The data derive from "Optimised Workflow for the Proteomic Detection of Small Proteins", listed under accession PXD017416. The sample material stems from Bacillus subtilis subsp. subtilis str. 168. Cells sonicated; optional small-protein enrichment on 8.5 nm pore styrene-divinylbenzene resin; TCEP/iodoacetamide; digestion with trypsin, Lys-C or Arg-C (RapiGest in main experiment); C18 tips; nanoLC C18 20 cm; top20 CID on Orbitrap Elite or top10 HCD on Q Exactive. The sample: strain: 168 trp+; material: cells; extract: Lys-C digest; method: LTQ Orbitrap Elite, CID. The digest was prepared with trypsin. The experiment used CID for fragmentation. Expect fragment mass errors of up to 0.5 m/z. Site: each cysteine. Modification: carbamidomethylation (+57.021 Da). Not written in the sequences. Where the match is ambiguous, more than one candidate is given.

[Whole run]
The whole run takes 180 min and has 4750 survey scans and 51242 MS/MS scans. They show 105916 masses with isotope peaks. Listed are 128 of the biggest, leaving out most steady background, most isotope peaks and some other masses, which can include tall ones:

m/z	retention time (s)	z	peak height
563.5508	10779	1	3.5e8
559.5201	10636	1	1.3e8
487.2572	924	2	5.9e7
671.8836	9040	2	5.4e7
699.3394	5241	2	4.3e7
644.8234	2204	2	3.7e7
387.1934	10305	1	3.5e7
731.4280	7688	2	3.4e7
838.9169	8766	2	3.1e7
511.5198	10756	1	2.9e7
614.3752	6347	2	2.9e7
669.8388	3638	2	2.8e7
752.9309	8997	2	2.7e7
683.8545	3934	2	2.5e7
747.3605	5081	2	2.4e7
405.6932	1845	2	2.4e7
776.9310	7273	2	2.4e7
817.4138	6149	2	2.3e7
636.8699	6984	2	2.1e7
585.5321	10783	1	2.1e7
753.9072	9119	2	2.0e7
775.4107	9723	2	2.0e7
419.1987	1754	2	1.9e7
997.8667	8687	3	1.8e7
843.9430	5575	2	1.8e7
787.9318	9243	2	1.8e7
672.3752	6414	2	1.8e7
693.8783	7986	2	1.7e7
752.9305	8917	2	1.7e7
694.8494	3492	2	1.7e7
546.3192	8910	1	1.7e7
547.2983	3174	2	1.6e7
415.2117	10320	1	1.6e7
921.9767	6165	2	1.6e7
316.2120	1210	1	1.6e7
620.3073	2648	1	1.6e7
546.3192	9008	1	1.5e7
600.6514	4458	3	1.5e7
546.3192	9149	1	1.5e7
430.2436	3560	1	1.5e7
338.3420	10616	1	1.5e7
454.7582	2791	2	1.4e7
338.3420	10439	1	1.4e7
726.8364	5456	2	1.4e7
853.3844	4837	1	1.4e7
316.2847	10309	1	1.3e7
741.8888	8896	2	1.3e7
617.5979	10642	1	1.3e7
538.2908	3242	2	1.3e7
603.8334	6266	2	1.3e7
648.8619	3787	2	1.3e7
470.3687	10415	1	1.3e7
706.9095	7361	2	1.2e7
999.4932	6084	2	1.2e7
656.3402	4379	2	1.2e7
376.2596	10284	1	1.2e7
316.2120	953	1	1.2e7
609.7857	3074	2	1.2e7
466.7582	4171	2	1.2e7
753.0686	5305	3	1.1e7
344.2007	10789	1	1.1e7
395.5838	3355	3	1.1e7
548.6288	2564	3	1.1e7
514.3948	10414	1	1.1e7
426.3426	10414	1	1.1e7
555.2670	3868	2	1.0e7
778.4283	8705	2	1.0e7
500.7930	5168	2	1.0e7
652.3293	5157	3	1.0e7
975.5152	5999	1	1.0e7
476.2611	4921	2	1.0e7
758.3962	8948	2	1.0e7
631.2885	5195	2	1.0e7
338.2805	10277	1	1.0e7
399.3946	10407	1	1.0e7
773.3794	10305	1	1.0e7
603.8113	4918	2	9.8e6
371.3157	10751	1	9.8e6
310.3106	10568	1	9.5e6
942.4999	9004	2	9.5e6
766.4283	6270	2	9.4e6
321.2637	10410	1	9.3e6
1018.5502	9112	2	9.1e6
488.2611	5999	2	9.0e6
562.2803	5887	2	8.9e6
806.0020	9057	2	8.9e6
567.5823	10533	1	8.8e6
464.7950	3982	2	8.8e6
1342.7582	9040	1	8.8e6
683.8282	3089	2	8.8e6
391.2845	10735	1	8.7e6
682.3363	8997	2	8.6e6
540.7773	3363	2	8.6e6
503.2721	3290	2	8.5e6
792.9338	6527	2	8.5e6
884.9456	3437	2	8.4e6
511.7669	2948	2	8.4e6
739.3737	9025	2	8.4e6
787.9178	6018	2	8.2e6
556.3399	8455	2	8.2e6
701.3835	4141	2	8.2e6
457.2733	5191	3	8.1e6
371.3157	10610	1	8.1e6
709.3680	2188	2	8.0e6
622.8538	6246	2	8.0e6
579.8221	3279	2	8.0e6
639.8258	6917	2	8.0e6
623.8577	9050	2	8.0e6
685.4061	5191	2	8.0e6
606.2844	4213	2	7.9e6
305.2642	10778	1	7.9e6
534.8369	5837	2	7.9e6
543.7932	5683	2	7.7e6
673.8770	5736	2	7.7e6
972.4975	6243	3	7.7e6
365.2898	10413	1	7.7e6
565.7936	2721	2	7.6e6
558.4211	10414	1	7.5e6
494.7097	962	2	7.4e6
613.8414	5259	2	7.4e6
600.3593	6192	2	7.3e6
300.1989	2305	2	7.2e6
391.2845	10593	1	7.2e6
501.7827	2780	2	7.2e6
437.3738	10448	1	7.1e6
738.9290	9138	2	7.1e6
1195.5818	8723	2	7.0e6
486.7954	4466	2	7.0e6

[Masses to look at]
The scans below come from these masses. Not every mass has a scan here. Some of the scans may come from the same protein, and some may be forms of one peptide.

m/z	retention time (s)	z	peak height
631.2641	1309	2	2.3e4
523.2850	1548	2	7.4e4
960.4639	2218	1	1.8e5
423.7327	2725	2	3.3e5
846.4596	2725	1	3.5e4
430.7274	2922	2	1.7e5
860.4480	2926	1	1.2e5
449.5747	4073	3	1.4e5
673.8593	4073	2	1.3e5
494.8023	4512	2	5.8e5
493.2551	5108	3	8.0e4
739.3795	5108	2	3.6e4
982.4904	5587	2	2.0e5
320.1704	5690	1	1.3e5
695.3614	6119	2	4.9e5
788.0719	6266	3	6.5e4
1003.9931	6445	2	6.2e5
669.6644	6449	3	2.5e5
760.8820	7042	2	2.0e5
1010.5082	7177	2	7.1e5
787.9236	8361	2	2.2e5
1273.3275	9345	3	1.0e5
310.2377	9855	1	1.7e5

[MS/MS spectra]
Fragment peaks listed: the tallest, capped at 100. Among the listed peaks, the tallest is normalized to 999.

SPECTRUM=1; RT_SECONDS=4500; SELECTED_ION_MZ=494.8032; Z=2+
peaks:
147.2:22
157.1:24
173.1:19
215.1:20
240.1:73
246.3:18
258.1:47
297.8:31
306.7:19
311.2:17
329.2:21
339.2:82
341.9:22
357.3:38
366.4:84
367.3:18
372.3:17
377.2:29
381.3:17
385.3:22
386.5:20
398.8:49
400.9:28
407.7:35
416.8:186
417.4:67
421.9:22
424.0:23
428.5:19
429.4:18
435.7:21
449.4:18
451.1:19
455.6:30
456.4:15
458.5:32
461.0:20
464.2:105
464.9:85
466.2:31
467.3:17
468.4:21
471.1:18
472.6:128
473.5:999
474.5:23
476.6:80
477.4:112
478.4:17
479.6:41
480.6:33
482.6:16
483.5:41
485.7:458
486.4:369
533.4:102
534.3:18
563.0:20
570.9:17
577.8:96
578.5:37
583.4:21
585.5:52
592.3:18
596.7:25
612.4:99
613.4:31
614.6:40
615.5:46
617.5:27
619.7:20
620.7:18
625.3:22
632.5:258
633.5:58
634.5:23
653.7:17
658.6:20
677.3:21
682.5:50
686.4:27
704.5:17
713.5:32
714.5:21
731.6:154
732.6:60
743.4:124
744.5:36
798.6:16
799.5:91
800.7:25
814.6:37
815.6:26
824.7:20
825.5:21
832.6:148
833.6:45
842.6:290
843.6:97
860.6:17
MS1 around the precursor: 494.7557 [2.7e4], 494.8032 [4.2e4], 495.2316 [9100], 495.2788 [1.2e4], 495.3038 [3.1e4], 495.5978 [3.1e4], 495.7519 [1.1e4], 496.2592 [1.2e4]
Fragment annotation: 147.2 y1; 157.1 b1; 240.1 b2-H2O; 258.1 b2; 329.2 a3; 339.2 b3-H2O; 357.3 b3; 366.4 y6++; 377.2 y3; 416.8 y7++; 485.7 parent-H2O++; 533.4 y4; 534.3 y4 isotope; 612.4 b5; 613.4 b5 isotope; 615.5 y5-NH3; 632.5 y5; 633.5 y5 isotope; 731.6 y6; 732.6 y6 isotope; 743.4 b6; 744.5 b6 isotope; 825.5 b7-NH3; 832.6 y7; 833.6 y7 isotope; 842.6 b7; 843.6 b7 isotope
Peptide matches: {"(+43.01)-LTVVRMVK": "highly likely"}

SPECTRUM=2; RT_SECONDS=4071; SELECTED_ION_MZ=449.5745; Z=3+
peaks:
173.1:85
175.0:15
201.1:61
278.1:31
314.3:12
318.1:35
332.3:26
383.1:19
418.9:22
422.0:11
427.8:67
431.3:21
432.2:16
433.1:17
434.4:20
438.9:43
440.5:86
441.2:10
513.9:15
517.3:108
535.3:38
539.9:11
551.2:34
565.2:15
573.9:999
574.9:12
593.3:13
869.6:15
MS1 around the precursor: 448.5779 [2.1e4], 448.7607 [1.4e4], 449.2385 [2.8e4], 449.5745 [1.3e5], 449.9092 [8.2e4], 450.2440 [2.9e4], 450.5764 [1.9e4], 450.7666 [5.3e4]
Fragment annotation: 173.1 a2; 201.1 b2; 278.1 y2; 318.1 y5++; 517.3 y8++; 535.3 b9++; 573.9 y9++
Peptide matches: {"SLLERLNQDMK": "highly likely"}

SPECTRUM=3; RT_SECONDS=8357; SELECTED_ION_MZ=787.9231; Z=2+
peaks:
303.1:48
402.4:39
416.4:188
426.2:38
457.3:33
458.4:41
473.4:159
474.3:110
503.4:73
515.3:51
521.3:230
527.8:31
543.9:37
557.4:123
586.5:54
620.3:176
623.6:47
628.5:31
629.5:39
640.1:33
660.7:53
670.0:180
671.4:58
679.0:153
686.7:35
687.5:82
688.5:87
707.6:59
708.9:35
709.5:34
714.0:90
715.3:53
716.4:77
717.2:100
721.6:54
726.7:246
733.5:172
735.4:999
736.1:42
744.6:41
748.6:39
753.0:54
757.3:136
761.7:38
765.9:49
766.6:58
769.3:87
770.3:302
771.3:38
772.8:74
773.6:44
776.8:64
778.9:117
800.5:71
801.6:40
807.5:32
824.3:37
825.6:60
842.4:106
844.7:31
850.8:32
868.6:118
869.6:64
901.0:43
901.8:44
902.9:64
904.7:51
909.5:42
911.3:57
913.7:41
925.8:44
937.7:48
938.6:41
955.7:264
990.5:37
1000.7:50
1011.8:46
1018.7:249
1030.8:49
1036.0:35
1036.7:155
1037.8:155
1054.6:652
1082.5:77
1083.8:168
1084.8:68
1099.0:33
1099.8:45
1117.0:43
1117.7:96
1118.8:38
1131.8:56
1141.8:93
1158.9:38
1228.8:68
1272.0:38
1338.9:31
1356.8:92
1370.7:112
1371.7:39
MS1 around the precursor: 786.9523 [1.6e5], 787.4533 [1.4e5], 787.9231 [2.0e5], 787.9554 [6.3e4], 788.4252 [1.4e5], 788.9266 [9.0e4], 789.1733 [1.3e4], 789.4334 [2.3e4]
Fragment annotation: 303.1 a4; 416.4 a5 or y4-H2O; 426.2 b5-H2O; 503.4 y5-H2O; 521.3 y5; 557.4 b6; 620.3 y6; 671.4 b7; 679.0 b13++; 733.5 y7; 735.4 b14++; 778.9 parent-H2O++; 842.4 b8; 904.7 y8; 955.7 b9; 1018.7 y9; 1036.7 b10-H2O; 1054.6 b10; 1131.8 y10; 1141.8 b11; 1228.8 b12; 1338.9 b13-H2O; 1356.8 b13
Peptide matches: {"ADGSLINK(+43.01)LVSSQLS": "highly likely"}

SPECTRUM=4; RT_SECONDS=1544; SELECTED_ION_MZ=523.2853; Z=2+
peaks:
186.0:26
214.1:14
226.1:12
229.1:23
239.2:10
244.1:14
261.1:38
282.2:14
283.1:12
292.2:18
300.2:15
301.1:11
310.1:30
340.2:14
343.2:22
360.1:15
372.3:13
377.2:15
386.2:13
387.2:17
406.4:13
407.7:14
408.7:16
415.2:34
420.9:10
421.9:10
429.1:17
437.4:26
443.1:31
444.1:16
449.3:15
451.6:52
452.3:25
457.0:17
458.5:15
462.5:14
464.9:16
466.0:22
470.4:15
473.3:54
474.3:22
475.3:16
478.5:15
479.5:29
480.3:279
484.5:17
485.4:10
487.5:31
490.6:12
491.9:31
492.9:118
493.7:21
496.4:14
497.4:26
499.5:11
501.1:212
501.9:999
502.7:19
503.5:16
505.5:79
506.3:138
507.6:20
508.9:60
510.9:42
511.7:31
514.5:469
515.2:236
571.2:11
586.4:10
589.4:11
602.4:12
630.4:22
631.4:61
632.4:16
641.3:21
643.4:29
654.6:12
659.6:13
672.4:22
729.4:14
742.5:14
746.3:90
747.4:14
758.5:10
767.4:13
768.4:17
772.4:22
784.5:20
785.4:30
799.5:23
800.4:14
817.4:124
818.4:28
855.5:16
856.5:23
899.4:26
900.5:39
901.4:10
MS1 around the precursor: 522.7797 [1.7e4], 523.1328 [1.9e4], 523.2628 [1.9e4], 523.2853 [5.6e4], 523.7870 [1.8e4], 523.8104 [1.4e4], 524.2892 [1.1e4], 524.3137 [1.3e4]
Fragment annotation: 229.1 b2; 261.1 y2; 415.2 b4; 473.3 y9++; 514.5 parent-H2O++; 515.2 parent-NH3++; 631.4 y6; 632.4 y6 isotope; 672.4 b7; 746.3 y7; 747.4 y7 isotope; 785.4 b8; 799.5 y8-H2O; 817.4 y8; 818.4 y8 isotope; 899.4 b9
Peptide matches: {"(+43.01)-GKADGSLINK": "highly likely"}

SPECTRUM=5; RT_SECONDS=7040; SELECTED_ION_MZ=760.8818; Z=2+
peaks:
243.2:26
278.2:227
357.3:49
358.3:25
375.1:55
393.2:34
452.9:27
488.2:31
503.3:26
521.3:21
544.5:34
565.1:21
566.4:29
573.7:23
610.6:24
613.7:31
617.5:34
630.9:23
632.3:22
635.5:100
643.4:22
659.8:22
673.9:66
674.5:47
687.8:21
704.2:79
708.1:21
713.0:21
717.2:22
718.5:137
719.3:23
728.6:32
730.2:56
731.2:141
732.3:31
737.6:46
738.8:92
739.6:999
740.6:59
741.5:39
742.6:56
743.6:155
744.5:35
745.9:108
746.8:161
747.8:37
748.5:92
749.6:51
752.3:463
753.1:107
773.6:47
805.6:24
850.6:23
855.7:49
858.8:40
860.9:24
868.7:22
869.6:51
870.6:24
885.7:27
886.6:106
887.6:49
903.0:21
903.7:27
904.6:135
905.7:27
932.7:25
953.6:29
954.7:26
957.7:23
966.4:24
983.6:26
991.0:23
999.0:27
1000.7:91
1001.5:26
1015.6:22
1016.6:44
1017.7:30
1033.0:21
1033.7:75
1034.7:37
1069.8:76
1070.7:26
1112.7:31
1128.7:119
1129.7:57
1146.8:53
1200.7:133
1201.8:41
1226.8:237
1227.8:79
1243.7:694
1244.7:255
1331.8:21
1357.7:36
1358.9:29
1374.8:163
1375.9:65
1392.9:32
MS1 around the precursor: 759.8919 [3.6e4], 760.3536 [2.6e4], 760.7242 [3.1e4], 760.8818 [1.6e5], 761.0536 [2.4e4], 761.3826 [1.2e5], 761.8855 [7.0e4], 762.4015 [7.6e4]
Fragment annotation: 278.2 y2; 357.3 b3-H2O; 393.2 y3; 503.3 y4-H2O; 521.3 y4; 617.5 b5; 635.5 y5; 748.5 y6; 749.6 y6 isotope; 752.3 parent-H2O++; 773.6 b6; 869.6 b7-NH3; 870.6 b7-NH3 isotope; 886.6 b7; 904.6 y7; 905.7 y7 isotope; 983.6 b8-NH3; 1000.7 b8; 1001.5 b8 isotope; 1015.6 y8-H2O; 1016.6 y8-NH3; 1017.7 y8-NH3 isotope; 1033.7 y8; 1034.7 y8 isotope; 1128.7 b9; 1226.8 b10-NH3; 1227.8 b10-NH3 isotope; 1243.7 b10; 1244.7 b10 isotope; 1357.7 b11-NH3; 1358.9 b11-NH3 isotope; 1374.8 b11; 1375.9 b11 isotope
Peptide matches: {"(+43.01)-MSLLERLNQDMK": "highly likely"}

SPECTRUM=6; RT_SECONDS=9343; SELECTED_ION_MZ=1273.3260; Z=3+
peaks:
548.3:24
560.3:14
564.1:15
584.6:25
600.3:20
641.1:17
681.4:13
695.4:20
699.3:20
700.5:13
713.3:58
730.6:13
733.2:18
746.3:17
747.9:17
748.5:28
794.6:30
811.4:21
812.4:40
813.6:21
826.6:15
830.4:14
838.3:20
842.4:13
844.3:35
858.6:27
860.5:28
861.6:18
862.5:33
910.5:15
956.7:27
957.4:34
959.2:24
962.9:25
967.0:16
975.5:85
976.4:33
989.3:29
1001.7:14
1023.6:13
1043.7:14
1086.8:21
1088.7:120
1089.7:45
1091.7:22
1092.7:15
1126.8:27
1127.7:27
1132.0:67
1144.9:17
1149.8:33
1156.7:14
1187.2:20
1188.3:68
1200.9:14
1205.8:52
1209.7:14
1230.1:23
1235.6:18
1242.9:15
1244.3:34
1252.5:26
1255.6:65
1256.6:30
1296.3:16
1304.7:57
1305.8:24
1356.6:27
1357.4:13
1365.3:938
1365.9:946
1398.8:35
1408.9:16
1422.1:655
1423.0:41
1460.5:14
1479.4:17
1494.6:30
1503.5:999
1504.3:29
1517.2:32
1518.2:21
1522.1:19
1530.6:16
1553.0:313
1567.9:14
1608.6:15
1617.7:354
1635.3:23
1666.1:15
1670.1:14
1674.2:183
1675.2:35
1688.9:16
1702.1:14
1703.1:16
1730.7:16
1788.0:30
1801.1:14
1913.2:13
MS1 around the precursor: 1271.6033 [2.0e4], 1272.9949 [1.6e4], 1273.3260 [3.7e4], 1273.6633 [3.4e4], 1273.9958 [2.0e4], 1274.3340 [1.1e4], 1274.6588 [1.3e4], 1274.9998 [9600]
Fragment annotation: 548.3 y6; 695.4 b6-H2O; 713.3 b6; 748.5 y8; 794.6 b7-H2O; 812.4 b7; 957.4 b8-H2O; 959.2 y18++; 975.5 b8; 976.4 b8 isotope; 1091.7 y11; 1092.7 y11 isotope; 1188.3 y22++; 1205.8 y12; 1304.7 y13; 1305.8 y13 isotope; 1365.3 y25++; 1422.1 y26++; 1503.5 y27++; 1553.0 y28++; 1617.7 y29++; 1635.3 b28++; 1674.2 y30++
Peptide matches: {"ELDILEVYLPEQLSEEELRTIVNETIAEVGASSK at M+1": "highly likely"}

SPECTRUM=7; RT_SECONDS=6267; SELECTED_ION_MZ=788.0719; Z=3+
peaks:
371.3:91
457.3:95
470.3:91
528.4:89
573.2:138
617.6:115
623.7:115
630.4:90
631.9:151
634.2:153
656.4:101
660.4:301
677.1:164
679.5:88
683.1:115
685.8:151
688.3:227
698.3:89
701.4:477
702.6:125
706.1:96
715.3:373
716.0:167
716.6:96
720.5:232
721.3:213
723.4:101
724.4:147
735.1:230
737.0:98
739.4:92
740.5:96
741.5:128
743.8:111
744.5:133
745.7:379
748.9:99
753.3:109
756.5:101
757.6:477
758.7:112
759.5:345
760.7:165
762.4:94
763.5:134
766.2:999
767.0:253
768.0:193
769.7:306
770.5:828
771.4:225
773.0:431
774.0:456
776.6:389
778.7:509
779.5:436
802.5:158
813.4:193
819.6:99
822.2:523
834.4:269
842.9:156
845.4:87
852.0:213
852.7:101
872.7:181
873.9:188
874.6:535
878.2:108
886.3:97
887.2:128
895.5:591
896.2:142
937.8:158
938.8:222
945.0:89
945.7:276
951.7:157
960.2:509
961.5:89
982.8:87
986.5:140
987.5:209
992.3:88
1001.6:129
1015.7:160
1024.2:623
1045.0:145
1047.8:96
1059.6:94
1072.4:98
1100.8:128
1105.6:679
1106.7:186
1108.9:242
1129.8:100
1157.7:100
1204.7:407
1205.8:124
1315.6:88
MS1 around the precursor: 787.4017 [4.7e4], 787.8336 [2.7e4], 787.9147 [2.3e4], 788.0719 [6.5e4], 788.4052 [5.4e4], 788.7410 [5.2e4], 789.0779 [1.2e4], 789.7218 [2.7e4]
Fragment annotation: 573.2 b5; 631.9 b11++; 660.4 y5; 685.8 y11++; 688.3 b12++; 745.7 b13++; 759.5 y6; 760.7 y6 isotope; 778.7 y13++; 802.5 b14++; 822.2 y14++; 852.0 b15++; 872.7 y7; 895.5 y15++; 960.2 y16++; 987.5 y8; 992.3 b9; 1024.2 y17++; 1100.8 y9; 1108.9 b19++
Peptide matches: {"DSLQEFSNANRLDLVDK(+43.01)VQK": "highly likely"}

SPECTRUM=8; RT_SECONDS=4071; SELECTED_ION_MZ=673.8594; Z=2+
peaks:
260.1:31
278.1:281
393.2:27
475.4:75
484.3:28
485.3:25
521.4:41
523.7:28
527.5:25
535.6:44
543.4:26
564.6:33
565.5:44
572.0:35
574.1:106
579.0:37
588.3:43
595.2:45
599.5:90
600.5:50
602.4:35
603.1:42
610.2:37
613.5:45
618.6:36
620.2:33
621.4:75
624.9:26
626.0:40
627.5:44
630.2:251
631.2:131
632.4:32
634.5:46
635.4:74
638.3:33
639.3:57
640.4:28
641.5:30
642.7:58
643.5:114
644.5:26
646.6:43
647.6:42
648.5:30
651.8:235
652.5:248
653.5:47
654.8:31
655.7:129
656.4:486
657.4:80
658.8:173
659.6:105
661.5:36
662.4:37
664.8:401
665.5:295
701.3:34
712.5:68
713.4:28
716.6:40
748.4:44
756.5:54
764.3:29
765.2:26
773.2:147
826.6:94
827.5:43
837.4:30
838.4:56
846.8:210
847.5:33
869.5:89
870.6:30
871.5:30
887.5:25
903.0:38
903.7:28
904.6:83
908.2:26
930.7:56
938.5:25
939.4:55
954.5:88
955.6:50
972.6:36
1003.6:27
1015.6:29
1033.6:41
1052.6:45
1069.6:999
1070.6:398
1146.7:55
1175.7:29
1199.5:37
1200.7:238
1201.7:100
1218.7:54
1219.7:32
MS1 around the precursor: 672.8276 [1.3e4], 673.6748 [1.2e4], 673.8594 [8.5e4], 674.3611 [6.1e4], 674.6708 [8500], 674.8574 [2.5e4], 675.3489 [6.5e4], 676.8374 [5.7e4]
Against scan 5, the neutral mass is about 174.04 Da lighter. Recurring here: scan 5's y2, y3, y4, y5, y6, y7 and y8. Shifted by that mass: that scan's b6 to 599.5 (b5 here), b7 to 712.5 (b6 here), b8 to 826.6 (b7 here), b9 to 954.5 (b8 here), b10 to 1069.6 (b9 here).
Fragment annotation: 278.1 y2; 393.2 y3; 521.4 y4; 574.1 y9++; 599.5 b5; 635.4 y5; 664.8 parent-H2O++; 712.5 b6; 713.4 b6 isotope; 748.4 y6; 826.6 b7; 827.5 b7 isotope; 887.5 y7-NH3; 904.6 y7; 954.5 b8; 955.6 b8 isotope; 1015.6 y8-H2O; 1033.6 y8; 1052.6 b9-NH3; 1069.6 b9; 1070.6 b9 isotope; 1146.7 y9; 1200.7 b10; 1201.7 b10 isotope
Peptide matches: {"SLLERLNQDMK": "almost certain"}

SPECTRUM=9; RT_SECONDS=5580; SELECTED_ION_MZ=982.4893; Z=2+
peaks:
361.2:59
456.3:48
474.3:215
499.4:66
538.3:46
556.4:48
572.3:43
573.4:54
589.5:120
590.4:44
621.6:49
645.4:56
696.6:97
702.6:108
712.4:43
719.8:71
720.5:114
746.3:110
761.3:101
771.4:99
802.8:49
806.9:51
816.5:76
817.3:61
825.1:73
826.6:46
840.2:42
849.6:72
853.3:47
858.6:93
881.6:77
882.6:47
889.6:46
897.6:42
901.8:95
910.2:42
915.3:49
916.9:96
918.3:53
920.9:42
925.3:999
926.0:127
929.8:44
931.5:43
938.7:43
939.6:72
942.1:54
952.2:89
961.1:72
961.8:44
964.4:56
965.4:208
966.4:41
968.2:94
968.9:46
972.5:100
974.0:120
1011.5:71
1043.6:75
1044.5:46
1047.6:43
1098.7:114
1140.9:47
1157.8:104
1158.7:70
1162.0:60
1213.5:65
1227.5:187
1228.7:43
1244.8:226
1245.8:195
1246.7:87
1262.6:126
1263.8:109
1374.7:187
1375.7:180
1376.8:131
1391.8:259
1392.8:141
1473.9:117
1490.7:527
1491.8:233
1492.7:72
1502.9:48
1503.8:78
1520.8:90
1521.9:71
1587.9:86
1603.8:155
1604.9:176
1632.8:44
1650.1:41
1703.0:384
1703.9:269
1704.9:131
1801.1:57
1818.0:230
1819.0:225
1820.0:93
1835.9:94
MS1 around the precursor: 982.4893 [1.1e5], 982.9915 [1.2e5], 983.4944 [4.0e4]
Compared with scan 7, the neutral mass is about 398.23 Da lighter. Recurring here: that scan's b5. Shifted by that mass, divided by the ion's charge: scan 7's y6 to 361.2 (y3 here), y7 to 474.3 (y4 here), y8 to 589.5 (y5 here), y9 to 702.6 (y6 here), y15++ to 696.6 (y12++ here).
Fragment annotation: 361.2 y3; 456.3 y4-H2O; 474.3 y4; 556.4 b5-NH3; 572.3 y5-NH3; 573.4 b5; 589.5 y5; 590.4 y5 isotope; 696.6 y12++; 702.6 y6; 720.5 b6; 761.3 y13++; 825.1 y14++; 858.6 y7; 881.6 y15++; 925.3 y16++; 972.5 y8; 1043.6 y9; 1044.5 y9 isotope; 1157.8 y10; 1158.7 y10 isotope; 1244.8 y11; 1245.8 y11 isotope; 1262.6 b11; 1263.8 b11 isotope; 1374.7 y12-NH3; 1391.8 y12; 1392.8 y12 isotope; 1490.7 b13; 1491.8 b13 isotope; 1502.9 y13-H2O; 1503.8 y13-NH3; 1520.8 y13; 1521.9 y13 isotope; 1603.8 b14; 1604.9 b14 isotope; 1703.0 b15; 1703.9 b15 isotope; 1801.1 b16-NH3; 1818.0 b16; 1819.0 b16 isotope
Peptide matches: {"DSLQEFSNANRLDLVDK": "almost certain"}

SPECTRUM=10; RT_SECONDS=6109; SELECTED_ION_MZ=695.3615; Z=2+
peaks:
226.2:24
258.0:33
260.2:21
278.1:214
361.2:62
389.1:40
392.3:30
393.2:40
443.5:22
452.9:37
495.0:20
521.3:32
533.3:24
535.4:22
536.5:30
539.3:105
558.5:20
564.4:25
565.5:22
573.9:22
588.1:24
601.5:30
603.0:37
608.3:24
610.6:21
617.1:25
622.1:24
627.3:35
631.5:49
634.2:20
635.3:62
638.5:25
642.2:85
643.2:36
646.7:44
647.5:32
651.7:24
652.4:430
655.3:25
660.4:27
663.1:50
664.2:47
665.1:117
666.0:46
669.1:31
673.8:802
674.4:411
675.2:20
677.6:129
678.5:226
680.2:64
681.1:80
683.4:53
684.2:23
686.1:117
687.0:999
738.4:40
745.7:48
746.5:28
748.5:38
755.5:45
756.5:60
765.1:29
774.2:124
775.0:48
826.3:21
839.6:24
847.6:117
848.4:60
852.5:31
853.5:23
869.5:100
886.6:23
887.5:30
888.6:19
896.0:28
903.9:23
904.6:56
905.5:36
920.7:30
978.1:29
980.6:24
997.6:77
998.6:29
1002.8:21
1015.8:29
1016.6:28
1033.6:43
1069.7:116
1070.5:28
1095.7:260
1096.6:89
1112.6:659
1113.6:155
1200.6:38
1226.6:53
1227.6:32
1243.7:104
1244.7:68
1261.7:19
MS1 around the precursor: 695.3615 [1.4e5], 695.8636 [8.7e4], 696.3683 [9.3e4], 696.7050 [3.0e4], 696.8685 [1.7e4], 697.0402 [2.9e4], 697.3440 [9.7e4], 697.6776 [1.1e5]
Against scan 8, the neutral mass is about 43.00 Da heavier. Recurring here: that scan's y2, y3, y4, y5, y6, y7 and y8. Moved by the same mass: scan 8's b5 to 642.2, b6 to 755.5, b7 to 869.5, b8 to 997.6, b9 to 1112.6.
Fragment annotation: 226.2 b2-H2O; 260.2 y2-H2O; 278.1 y2; 393.2 y3; 521.3 y4; 635.3 y5; 642.2 b5; 643.2 b5 isotope; 686.1 parent-H2O++; 738.4 b6-NH3; 748.5 y6; 755.5 b6; 852.5 b7-NH3; 869.5 b7; 887.5 y7-NH3; 888.6 y7-NH3 isotope; 904.6 y7; 905.5 y7 isotope; 980.6 b8-NH3; 997.6 b8; 998.6 b8 isotope; 1033.6 y8; 1095.7 b9-NH3; 1096.6 b9-NH3 isotope; 1112.6 b9; 1113.6 b9 isotope; 1226.6 b10-NH3; 1227.6 b10-NH3 isotope; 1243.7 b10; 1244.7 b10 isotope
Peptide matches: {"(+43.01)-SLLERLNQDMK": "highly likely"}

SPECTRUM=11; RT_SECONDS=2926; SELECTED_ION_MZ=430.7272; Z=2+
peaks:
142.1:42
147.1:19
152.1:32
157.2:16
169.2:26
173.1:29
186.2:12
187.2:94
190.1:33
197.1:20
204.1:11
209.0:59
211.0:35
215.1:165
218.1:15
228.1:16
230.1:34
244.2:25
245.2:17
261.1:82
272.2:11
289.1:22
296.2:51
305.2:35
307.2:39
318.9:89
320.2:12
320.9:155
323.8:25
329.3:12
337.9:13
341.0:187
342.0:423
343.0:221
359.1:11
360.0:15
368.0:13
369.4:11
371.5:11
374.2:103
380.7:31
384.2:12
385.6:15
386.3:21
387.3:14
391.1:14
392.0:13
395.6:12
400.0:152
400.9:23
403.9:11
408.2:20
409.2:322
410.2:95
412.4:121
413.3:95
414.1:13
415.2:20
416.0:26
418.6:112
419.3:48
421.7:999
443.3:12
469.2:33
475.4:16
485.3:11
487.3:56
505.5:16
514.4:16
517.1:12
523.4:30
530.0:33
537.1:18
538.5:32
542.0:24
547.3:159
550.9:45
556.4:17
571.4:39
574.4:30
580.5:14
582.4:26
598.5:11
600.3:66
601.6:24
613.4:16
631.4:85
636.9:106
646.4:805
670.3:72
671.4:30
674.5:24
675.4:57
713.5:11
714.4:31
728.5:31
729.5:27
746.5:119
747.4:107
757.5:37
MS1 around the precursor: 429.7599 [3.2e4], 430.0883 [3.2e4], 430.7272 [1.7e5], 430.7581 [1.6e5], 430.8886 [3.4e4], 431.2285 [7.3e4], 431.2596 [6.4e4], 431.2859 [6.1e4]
Compared with scan 4, this peptide measures about 185.12 Da lighter. Recurring here: scan 4's y2, y6 and y7. Moved by the same mass: scan 4's b4 to 230.1 (b2 here), b8 to 600.3 (b6 here), b9 to 714.4 (b7 here).
Fragment annotation: 230.1 b2; 261.1 y2; 374.2 b4; 421.7 parent-H2O++; 469.2 b5-H2O; 574.4 y5; 582.4 b6-H2O; 600.3 b6; 631.4 y6; 714.4 b7; 728.5 y7-H2O; 746.5 y7
Peptide matches: {"(+43.01)-ADGSLINK": "highly likely"}

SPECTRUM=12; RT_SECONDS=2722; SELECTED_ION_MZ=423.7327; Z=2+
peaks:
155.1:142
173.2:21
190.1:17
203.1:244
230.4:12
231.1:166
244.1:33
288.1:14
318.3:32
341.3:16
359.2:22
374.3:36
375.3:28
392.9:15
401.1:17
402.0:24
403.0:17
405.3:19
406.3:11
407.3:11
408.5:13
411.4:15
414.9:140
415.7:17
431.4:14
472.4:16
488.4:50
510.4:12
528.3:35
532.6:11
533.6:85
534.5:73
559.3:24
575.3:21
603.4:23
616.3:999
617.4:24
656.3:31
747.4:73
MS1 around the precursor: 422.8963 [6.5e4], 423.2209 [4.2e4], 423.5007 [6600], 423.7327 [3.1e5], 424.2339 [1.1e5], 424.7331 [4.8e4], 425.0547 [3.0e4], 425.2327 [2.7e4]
Fragment annotation: 203.1 a2; 231.1 b2; 244.1 y2; 359.2 b4; 374.3 y7++; 414.9 parent-H2O++; 488.4 y4; 559.3 y5; 575.3 a6; 603.4 b6; 616.3 y6; 617.4 y6 isotope; 747.4 y7
Peptide matches: {"VMGAIMPK": "almost certain"}

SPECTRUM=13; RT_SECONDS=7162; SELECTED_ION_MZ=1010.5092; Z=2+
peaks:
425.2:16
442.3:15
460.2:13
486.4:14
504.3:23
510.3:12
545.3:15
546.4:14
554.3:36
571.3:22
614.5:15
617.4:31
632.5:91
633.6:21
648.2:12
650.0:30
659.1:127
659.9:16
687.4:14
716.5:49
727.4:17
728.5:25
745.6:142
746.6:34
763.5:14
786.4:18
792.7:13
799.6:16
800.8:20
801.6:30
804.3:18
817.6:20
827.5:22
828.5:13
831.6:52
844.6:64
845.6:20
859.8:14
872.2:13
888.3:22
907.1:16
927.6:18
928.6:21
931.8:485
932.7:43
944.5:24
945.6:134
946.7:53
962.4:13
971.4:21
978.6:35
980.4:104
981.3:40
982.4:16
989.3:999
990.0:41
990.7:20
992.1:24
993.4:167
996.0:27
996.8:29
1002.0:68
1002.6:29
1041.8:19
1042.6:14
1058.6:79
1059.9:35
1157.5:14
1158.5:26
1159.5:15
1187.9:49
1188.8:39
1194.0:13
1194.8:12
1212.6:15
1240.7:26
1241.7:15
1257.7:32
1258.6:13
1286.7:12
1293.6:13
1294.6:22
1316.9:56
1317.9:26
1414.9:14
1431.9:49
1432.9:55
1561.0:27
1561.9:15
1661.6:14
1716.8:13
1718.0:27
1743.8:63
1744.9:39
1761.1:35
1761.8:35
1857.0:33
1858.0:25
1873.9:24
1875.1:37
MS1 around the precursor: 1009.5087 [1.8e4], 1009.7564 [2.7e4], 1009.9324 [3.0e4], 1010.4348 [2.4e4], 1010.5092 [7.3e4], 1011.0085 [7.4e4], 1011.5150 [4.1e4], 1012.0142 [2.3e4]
Fragment annotation: 571.3 b5-H2O; 632.5 y5; 633.6 y5 isotope; 659.1 y11++; 716.5 y12++; 728.5 y6-NH3; 745.6 y6; 746.6 y6 isotope; 827.5 y7-NH3; 828.5 y7-NH3 isotope; 831.6 y14++; 844.6 y7; 845.6 y7 isotope; 928.6 y8-NH3; 931.8 y16++; 944.5 b8-H2O; 945.6 y8; 946.7 y8 isotope; 1158.5 b10-H2O; 1159.5 b10-H2O isotope; 1187.9 y10; 1188.8 y10 isotope; 1257.7 b11-H2O; 1258.6 b11-H2O isotope; 1316.9 y11; 1317.9 y11 isotope; 1431.9 y12; 1432.9 y12 isotope; 1561.0 y13; 1561.9 y13 isotope; 1743.8 b15-NH3; 1744.9 b15-NH3 isotope; 1857.0 b16-NH3; 1858.0 b16-NH3 isotope; 1873.9 b16
Peptide matches: {"(+43.01)-DSLTEDEELTVLSRELK": "highly likely"}

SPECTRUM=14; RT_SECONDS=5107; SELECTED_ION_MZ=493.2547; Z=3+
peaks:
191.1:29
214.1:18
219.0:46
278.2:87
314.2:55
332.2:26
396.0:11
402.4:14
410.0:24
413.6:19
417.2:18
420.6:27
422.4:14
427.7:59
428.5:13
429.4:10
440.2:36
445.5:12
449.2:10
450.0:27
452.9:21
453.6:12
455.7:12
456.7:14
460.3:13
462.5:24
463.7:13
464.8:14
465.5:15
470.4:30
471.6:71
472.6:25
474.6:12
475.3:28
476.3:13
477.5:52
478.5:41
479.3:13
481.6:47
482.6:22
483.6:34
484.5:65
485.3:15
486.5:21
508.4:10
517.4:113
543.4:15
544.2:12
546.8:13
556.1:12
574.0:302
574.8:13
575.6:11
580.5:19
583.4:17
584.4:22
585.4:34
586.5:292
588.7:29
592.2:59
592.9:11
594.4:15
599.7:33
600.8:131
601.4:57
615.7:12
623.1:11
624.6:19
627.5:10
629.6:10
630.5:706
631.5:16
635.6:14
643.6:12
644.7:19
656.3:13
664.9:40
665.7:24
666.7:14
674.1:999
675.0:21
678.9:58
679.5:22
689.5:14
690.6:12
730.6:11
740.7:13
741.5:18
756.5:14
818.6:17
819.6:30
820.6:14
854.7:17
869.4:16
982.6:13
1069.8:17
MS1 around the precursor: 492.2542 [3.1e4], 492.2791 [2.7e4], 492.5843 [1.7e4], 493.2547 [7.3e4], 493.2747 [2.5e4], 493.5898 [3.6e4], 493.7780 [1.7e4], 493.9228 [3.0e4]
Relative to scan 2, the neutral mass is about 131.04 Da heavier. Recurring here: that scan's y2, y8++ and y9++. Moved by the same mass, divided by the ion's charge: that scan's b2 to 332.2 (b3 here), b9++ to 600.8 (b10++ here).
Fragment annotation: 191.1 a2; 219.0 b2; 278.2 y2; 314.2 b3-H2O; 332.2 b3; 452.9 y7++; 517.4 y8++; 574.0 y9++; 600.8 b10++; 630.5 y10++; 674.1 y11++
Peptide matches: {"MSLLERLNQDMK": "almost certain"}

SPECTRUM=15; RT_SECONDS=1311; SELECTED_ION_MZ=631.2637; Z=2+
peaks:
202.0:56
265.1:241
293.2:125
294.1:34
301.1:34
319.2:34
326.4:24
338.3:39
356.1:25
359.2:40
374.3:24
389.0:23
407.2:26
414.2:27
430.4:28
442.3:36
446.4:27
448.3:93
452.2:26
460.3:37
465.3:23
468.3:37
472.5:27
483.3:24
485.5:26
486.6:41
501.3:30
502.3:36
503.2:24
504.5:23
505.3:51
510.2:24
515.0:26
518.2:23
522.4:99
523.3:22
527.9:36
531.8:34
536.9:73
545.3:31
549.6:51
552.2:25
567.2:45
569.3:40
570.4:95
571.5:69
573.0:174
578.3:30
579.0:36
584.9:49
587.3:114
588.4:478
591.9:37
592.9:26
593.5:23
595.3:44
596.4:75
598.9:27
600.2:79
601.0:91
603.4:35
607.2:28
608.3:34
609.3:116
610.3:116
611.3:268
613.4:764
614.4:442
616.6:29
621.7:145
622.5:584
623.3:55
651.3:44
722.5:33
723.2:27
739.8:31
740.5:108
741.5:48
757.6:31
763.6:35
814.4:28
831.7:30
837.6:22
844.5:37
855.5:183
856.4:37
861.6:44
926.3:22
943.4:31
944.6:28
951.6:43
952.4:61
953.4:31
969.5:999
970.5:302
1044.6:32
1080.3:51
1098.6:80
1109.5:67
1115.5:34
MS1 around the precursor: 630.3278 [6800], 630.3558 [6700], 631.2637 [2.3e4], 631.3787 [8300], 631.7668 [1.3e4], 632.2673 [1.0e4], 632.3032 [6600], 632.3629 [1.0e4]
Fragment annotation: 265.1 a2; 293.2 b2; 319.2 y3; 407.2 b3; 448.3 y4; 505.3 b4-NH3; 522.4 b4; 523.3 b4 isotope; 611.3 y5; 622.5 parent-H2O++; 651.3 b5; 722.5 y6-H2O; 740.5 y6; 741.5 y6 isotope; 814.4 b6; 855.5 y7; 856.4 y7 isotope; 943.4 b7; 951.6 y8-H2O; 969.5 y8; 970.5 y8 isotope; 1098.6 y9; 1115.5 b9
Peptide matches: {"YENDEYETAK": "almost certain"}

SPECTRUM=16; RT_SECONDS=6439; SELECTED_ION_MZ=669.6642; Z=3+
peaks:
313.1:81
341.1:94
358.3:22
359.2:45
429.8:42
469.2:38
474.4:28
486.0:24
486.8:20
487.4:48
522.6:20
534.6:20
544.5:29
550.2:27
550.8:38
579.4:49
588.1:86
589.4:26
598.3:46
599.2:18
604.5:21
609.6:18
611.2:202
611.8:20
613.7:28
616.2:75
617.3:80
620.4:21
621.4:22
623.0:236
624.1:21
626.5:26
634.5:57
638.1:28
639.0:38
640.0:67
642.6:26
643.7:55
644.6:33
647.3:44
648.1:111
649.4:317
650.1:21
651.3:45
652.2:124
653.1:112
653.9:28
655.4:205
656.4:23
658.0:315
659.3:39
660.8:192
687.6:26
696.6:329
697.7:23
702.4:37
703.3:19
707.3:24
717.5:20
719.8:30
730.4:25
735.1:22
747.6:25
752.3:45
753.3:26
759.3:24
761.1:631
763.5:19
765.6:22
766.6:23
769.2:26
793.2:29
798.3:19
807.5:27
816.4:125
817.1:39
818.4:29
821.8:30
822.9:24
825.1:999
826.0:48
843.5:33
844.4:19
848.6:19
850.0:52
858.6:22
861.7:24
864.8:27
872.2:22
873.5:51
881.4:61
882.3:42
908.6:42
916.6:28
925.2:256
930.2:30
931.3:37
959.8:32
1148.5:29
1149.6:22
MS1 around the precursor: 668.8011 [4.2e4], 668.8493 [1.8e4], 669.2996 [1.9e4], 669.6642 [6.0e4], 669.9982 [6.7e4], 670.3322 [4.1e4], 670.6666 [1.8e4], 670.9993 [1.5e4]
Relative to scan 9, this peptide measures about 43.01 Da heavier. Recurring here: that scan's y6, y7, y12++, y13++, y14++ and y16++. Moved by the same mass: scan 9's b5 to 616.2.
Fragment annotation: 341.1 b3-H2O; 359.2 b3; 588.1 y15+++ or a5; 611.2 y16-H2O+++; 616.2 b5; 623.0 y11++; 696.6 y12++; 702.4 y6; 703.3 y6 isotope; 761.1 y13++; 825.1 y14++; 858.6 y7; 925.2 y16++
Peptide matches: {"(+43.01)-DSLQEFSNANRLDLVDK": "highly likely"}

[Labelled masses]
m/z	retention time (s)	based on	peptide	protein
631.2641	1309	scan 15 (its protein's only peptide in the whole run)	YENDEYETAK	yaaT (rests on one peptide)
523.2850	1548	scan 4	(+43.01)-GKADGSLINK	yqeY
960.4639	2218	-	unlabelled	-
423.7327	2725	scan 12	VMGAIMPK	yqeY
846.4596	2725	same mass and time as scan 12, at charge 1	VMGAIMPK	yqeY
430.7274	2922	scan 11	(+43.01)-ADGSLINK	yqeY
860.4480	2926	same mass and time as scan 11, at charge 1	(+43.01)-ADGSLINK	yqeY
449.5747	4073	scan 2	SLLERLNQDMK	yqeY
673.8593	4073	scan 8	SLLERLNQDMK	yqeY
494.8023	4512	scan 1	(+43.01)-LTVVRMVK	yqeY
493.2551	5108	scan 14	MSLLERLNQDMK	yqeY
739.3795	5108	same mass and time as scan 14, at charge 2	MSLLERLNQDMK	yqeY
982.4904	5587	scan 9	DSLQEFSNANRLDLVDK	yqeY
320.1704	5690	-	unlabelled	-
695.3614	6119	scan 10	(+43.01)-SLLERLNQDMK	yqeY
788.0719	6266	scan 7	DSLQEFSNANRLDLVDK(+43.01)VQK	yqeY
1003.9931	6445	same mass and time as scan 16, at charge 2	(+43.01)-DSLQEFSNANRLDLVDK	yqeY
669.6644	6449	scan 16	(+43.01)-DSLQEFSNANRLDLVDK	yqeY
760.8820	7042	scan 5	(+43.01)-MSLLERLNQDMK	yqeY
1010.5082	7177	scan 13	(+43.01)-DSLTEDEELTVLSRELK	yqeY
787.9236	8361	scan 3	ADGSLINK(+43.01)LVSSQLS	yqeY
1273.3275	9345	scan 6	ELDILEVYLPEQLSEEELRTIVNETIAEVGASSK at M+1	yqeY
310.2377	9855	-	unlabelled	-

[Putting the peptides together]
- Scans 1, 2, 3, 4, 5, 6, 7, 8, 9, 10, 11, 12, 13, 14 and 16: 11 peptides of Uncharacterized protein YqeY (yqeY, P54464). These scans cover residues 1-12, 23-30, 43-59, 63-116, 122-129 and 132-148 of its 148 residues.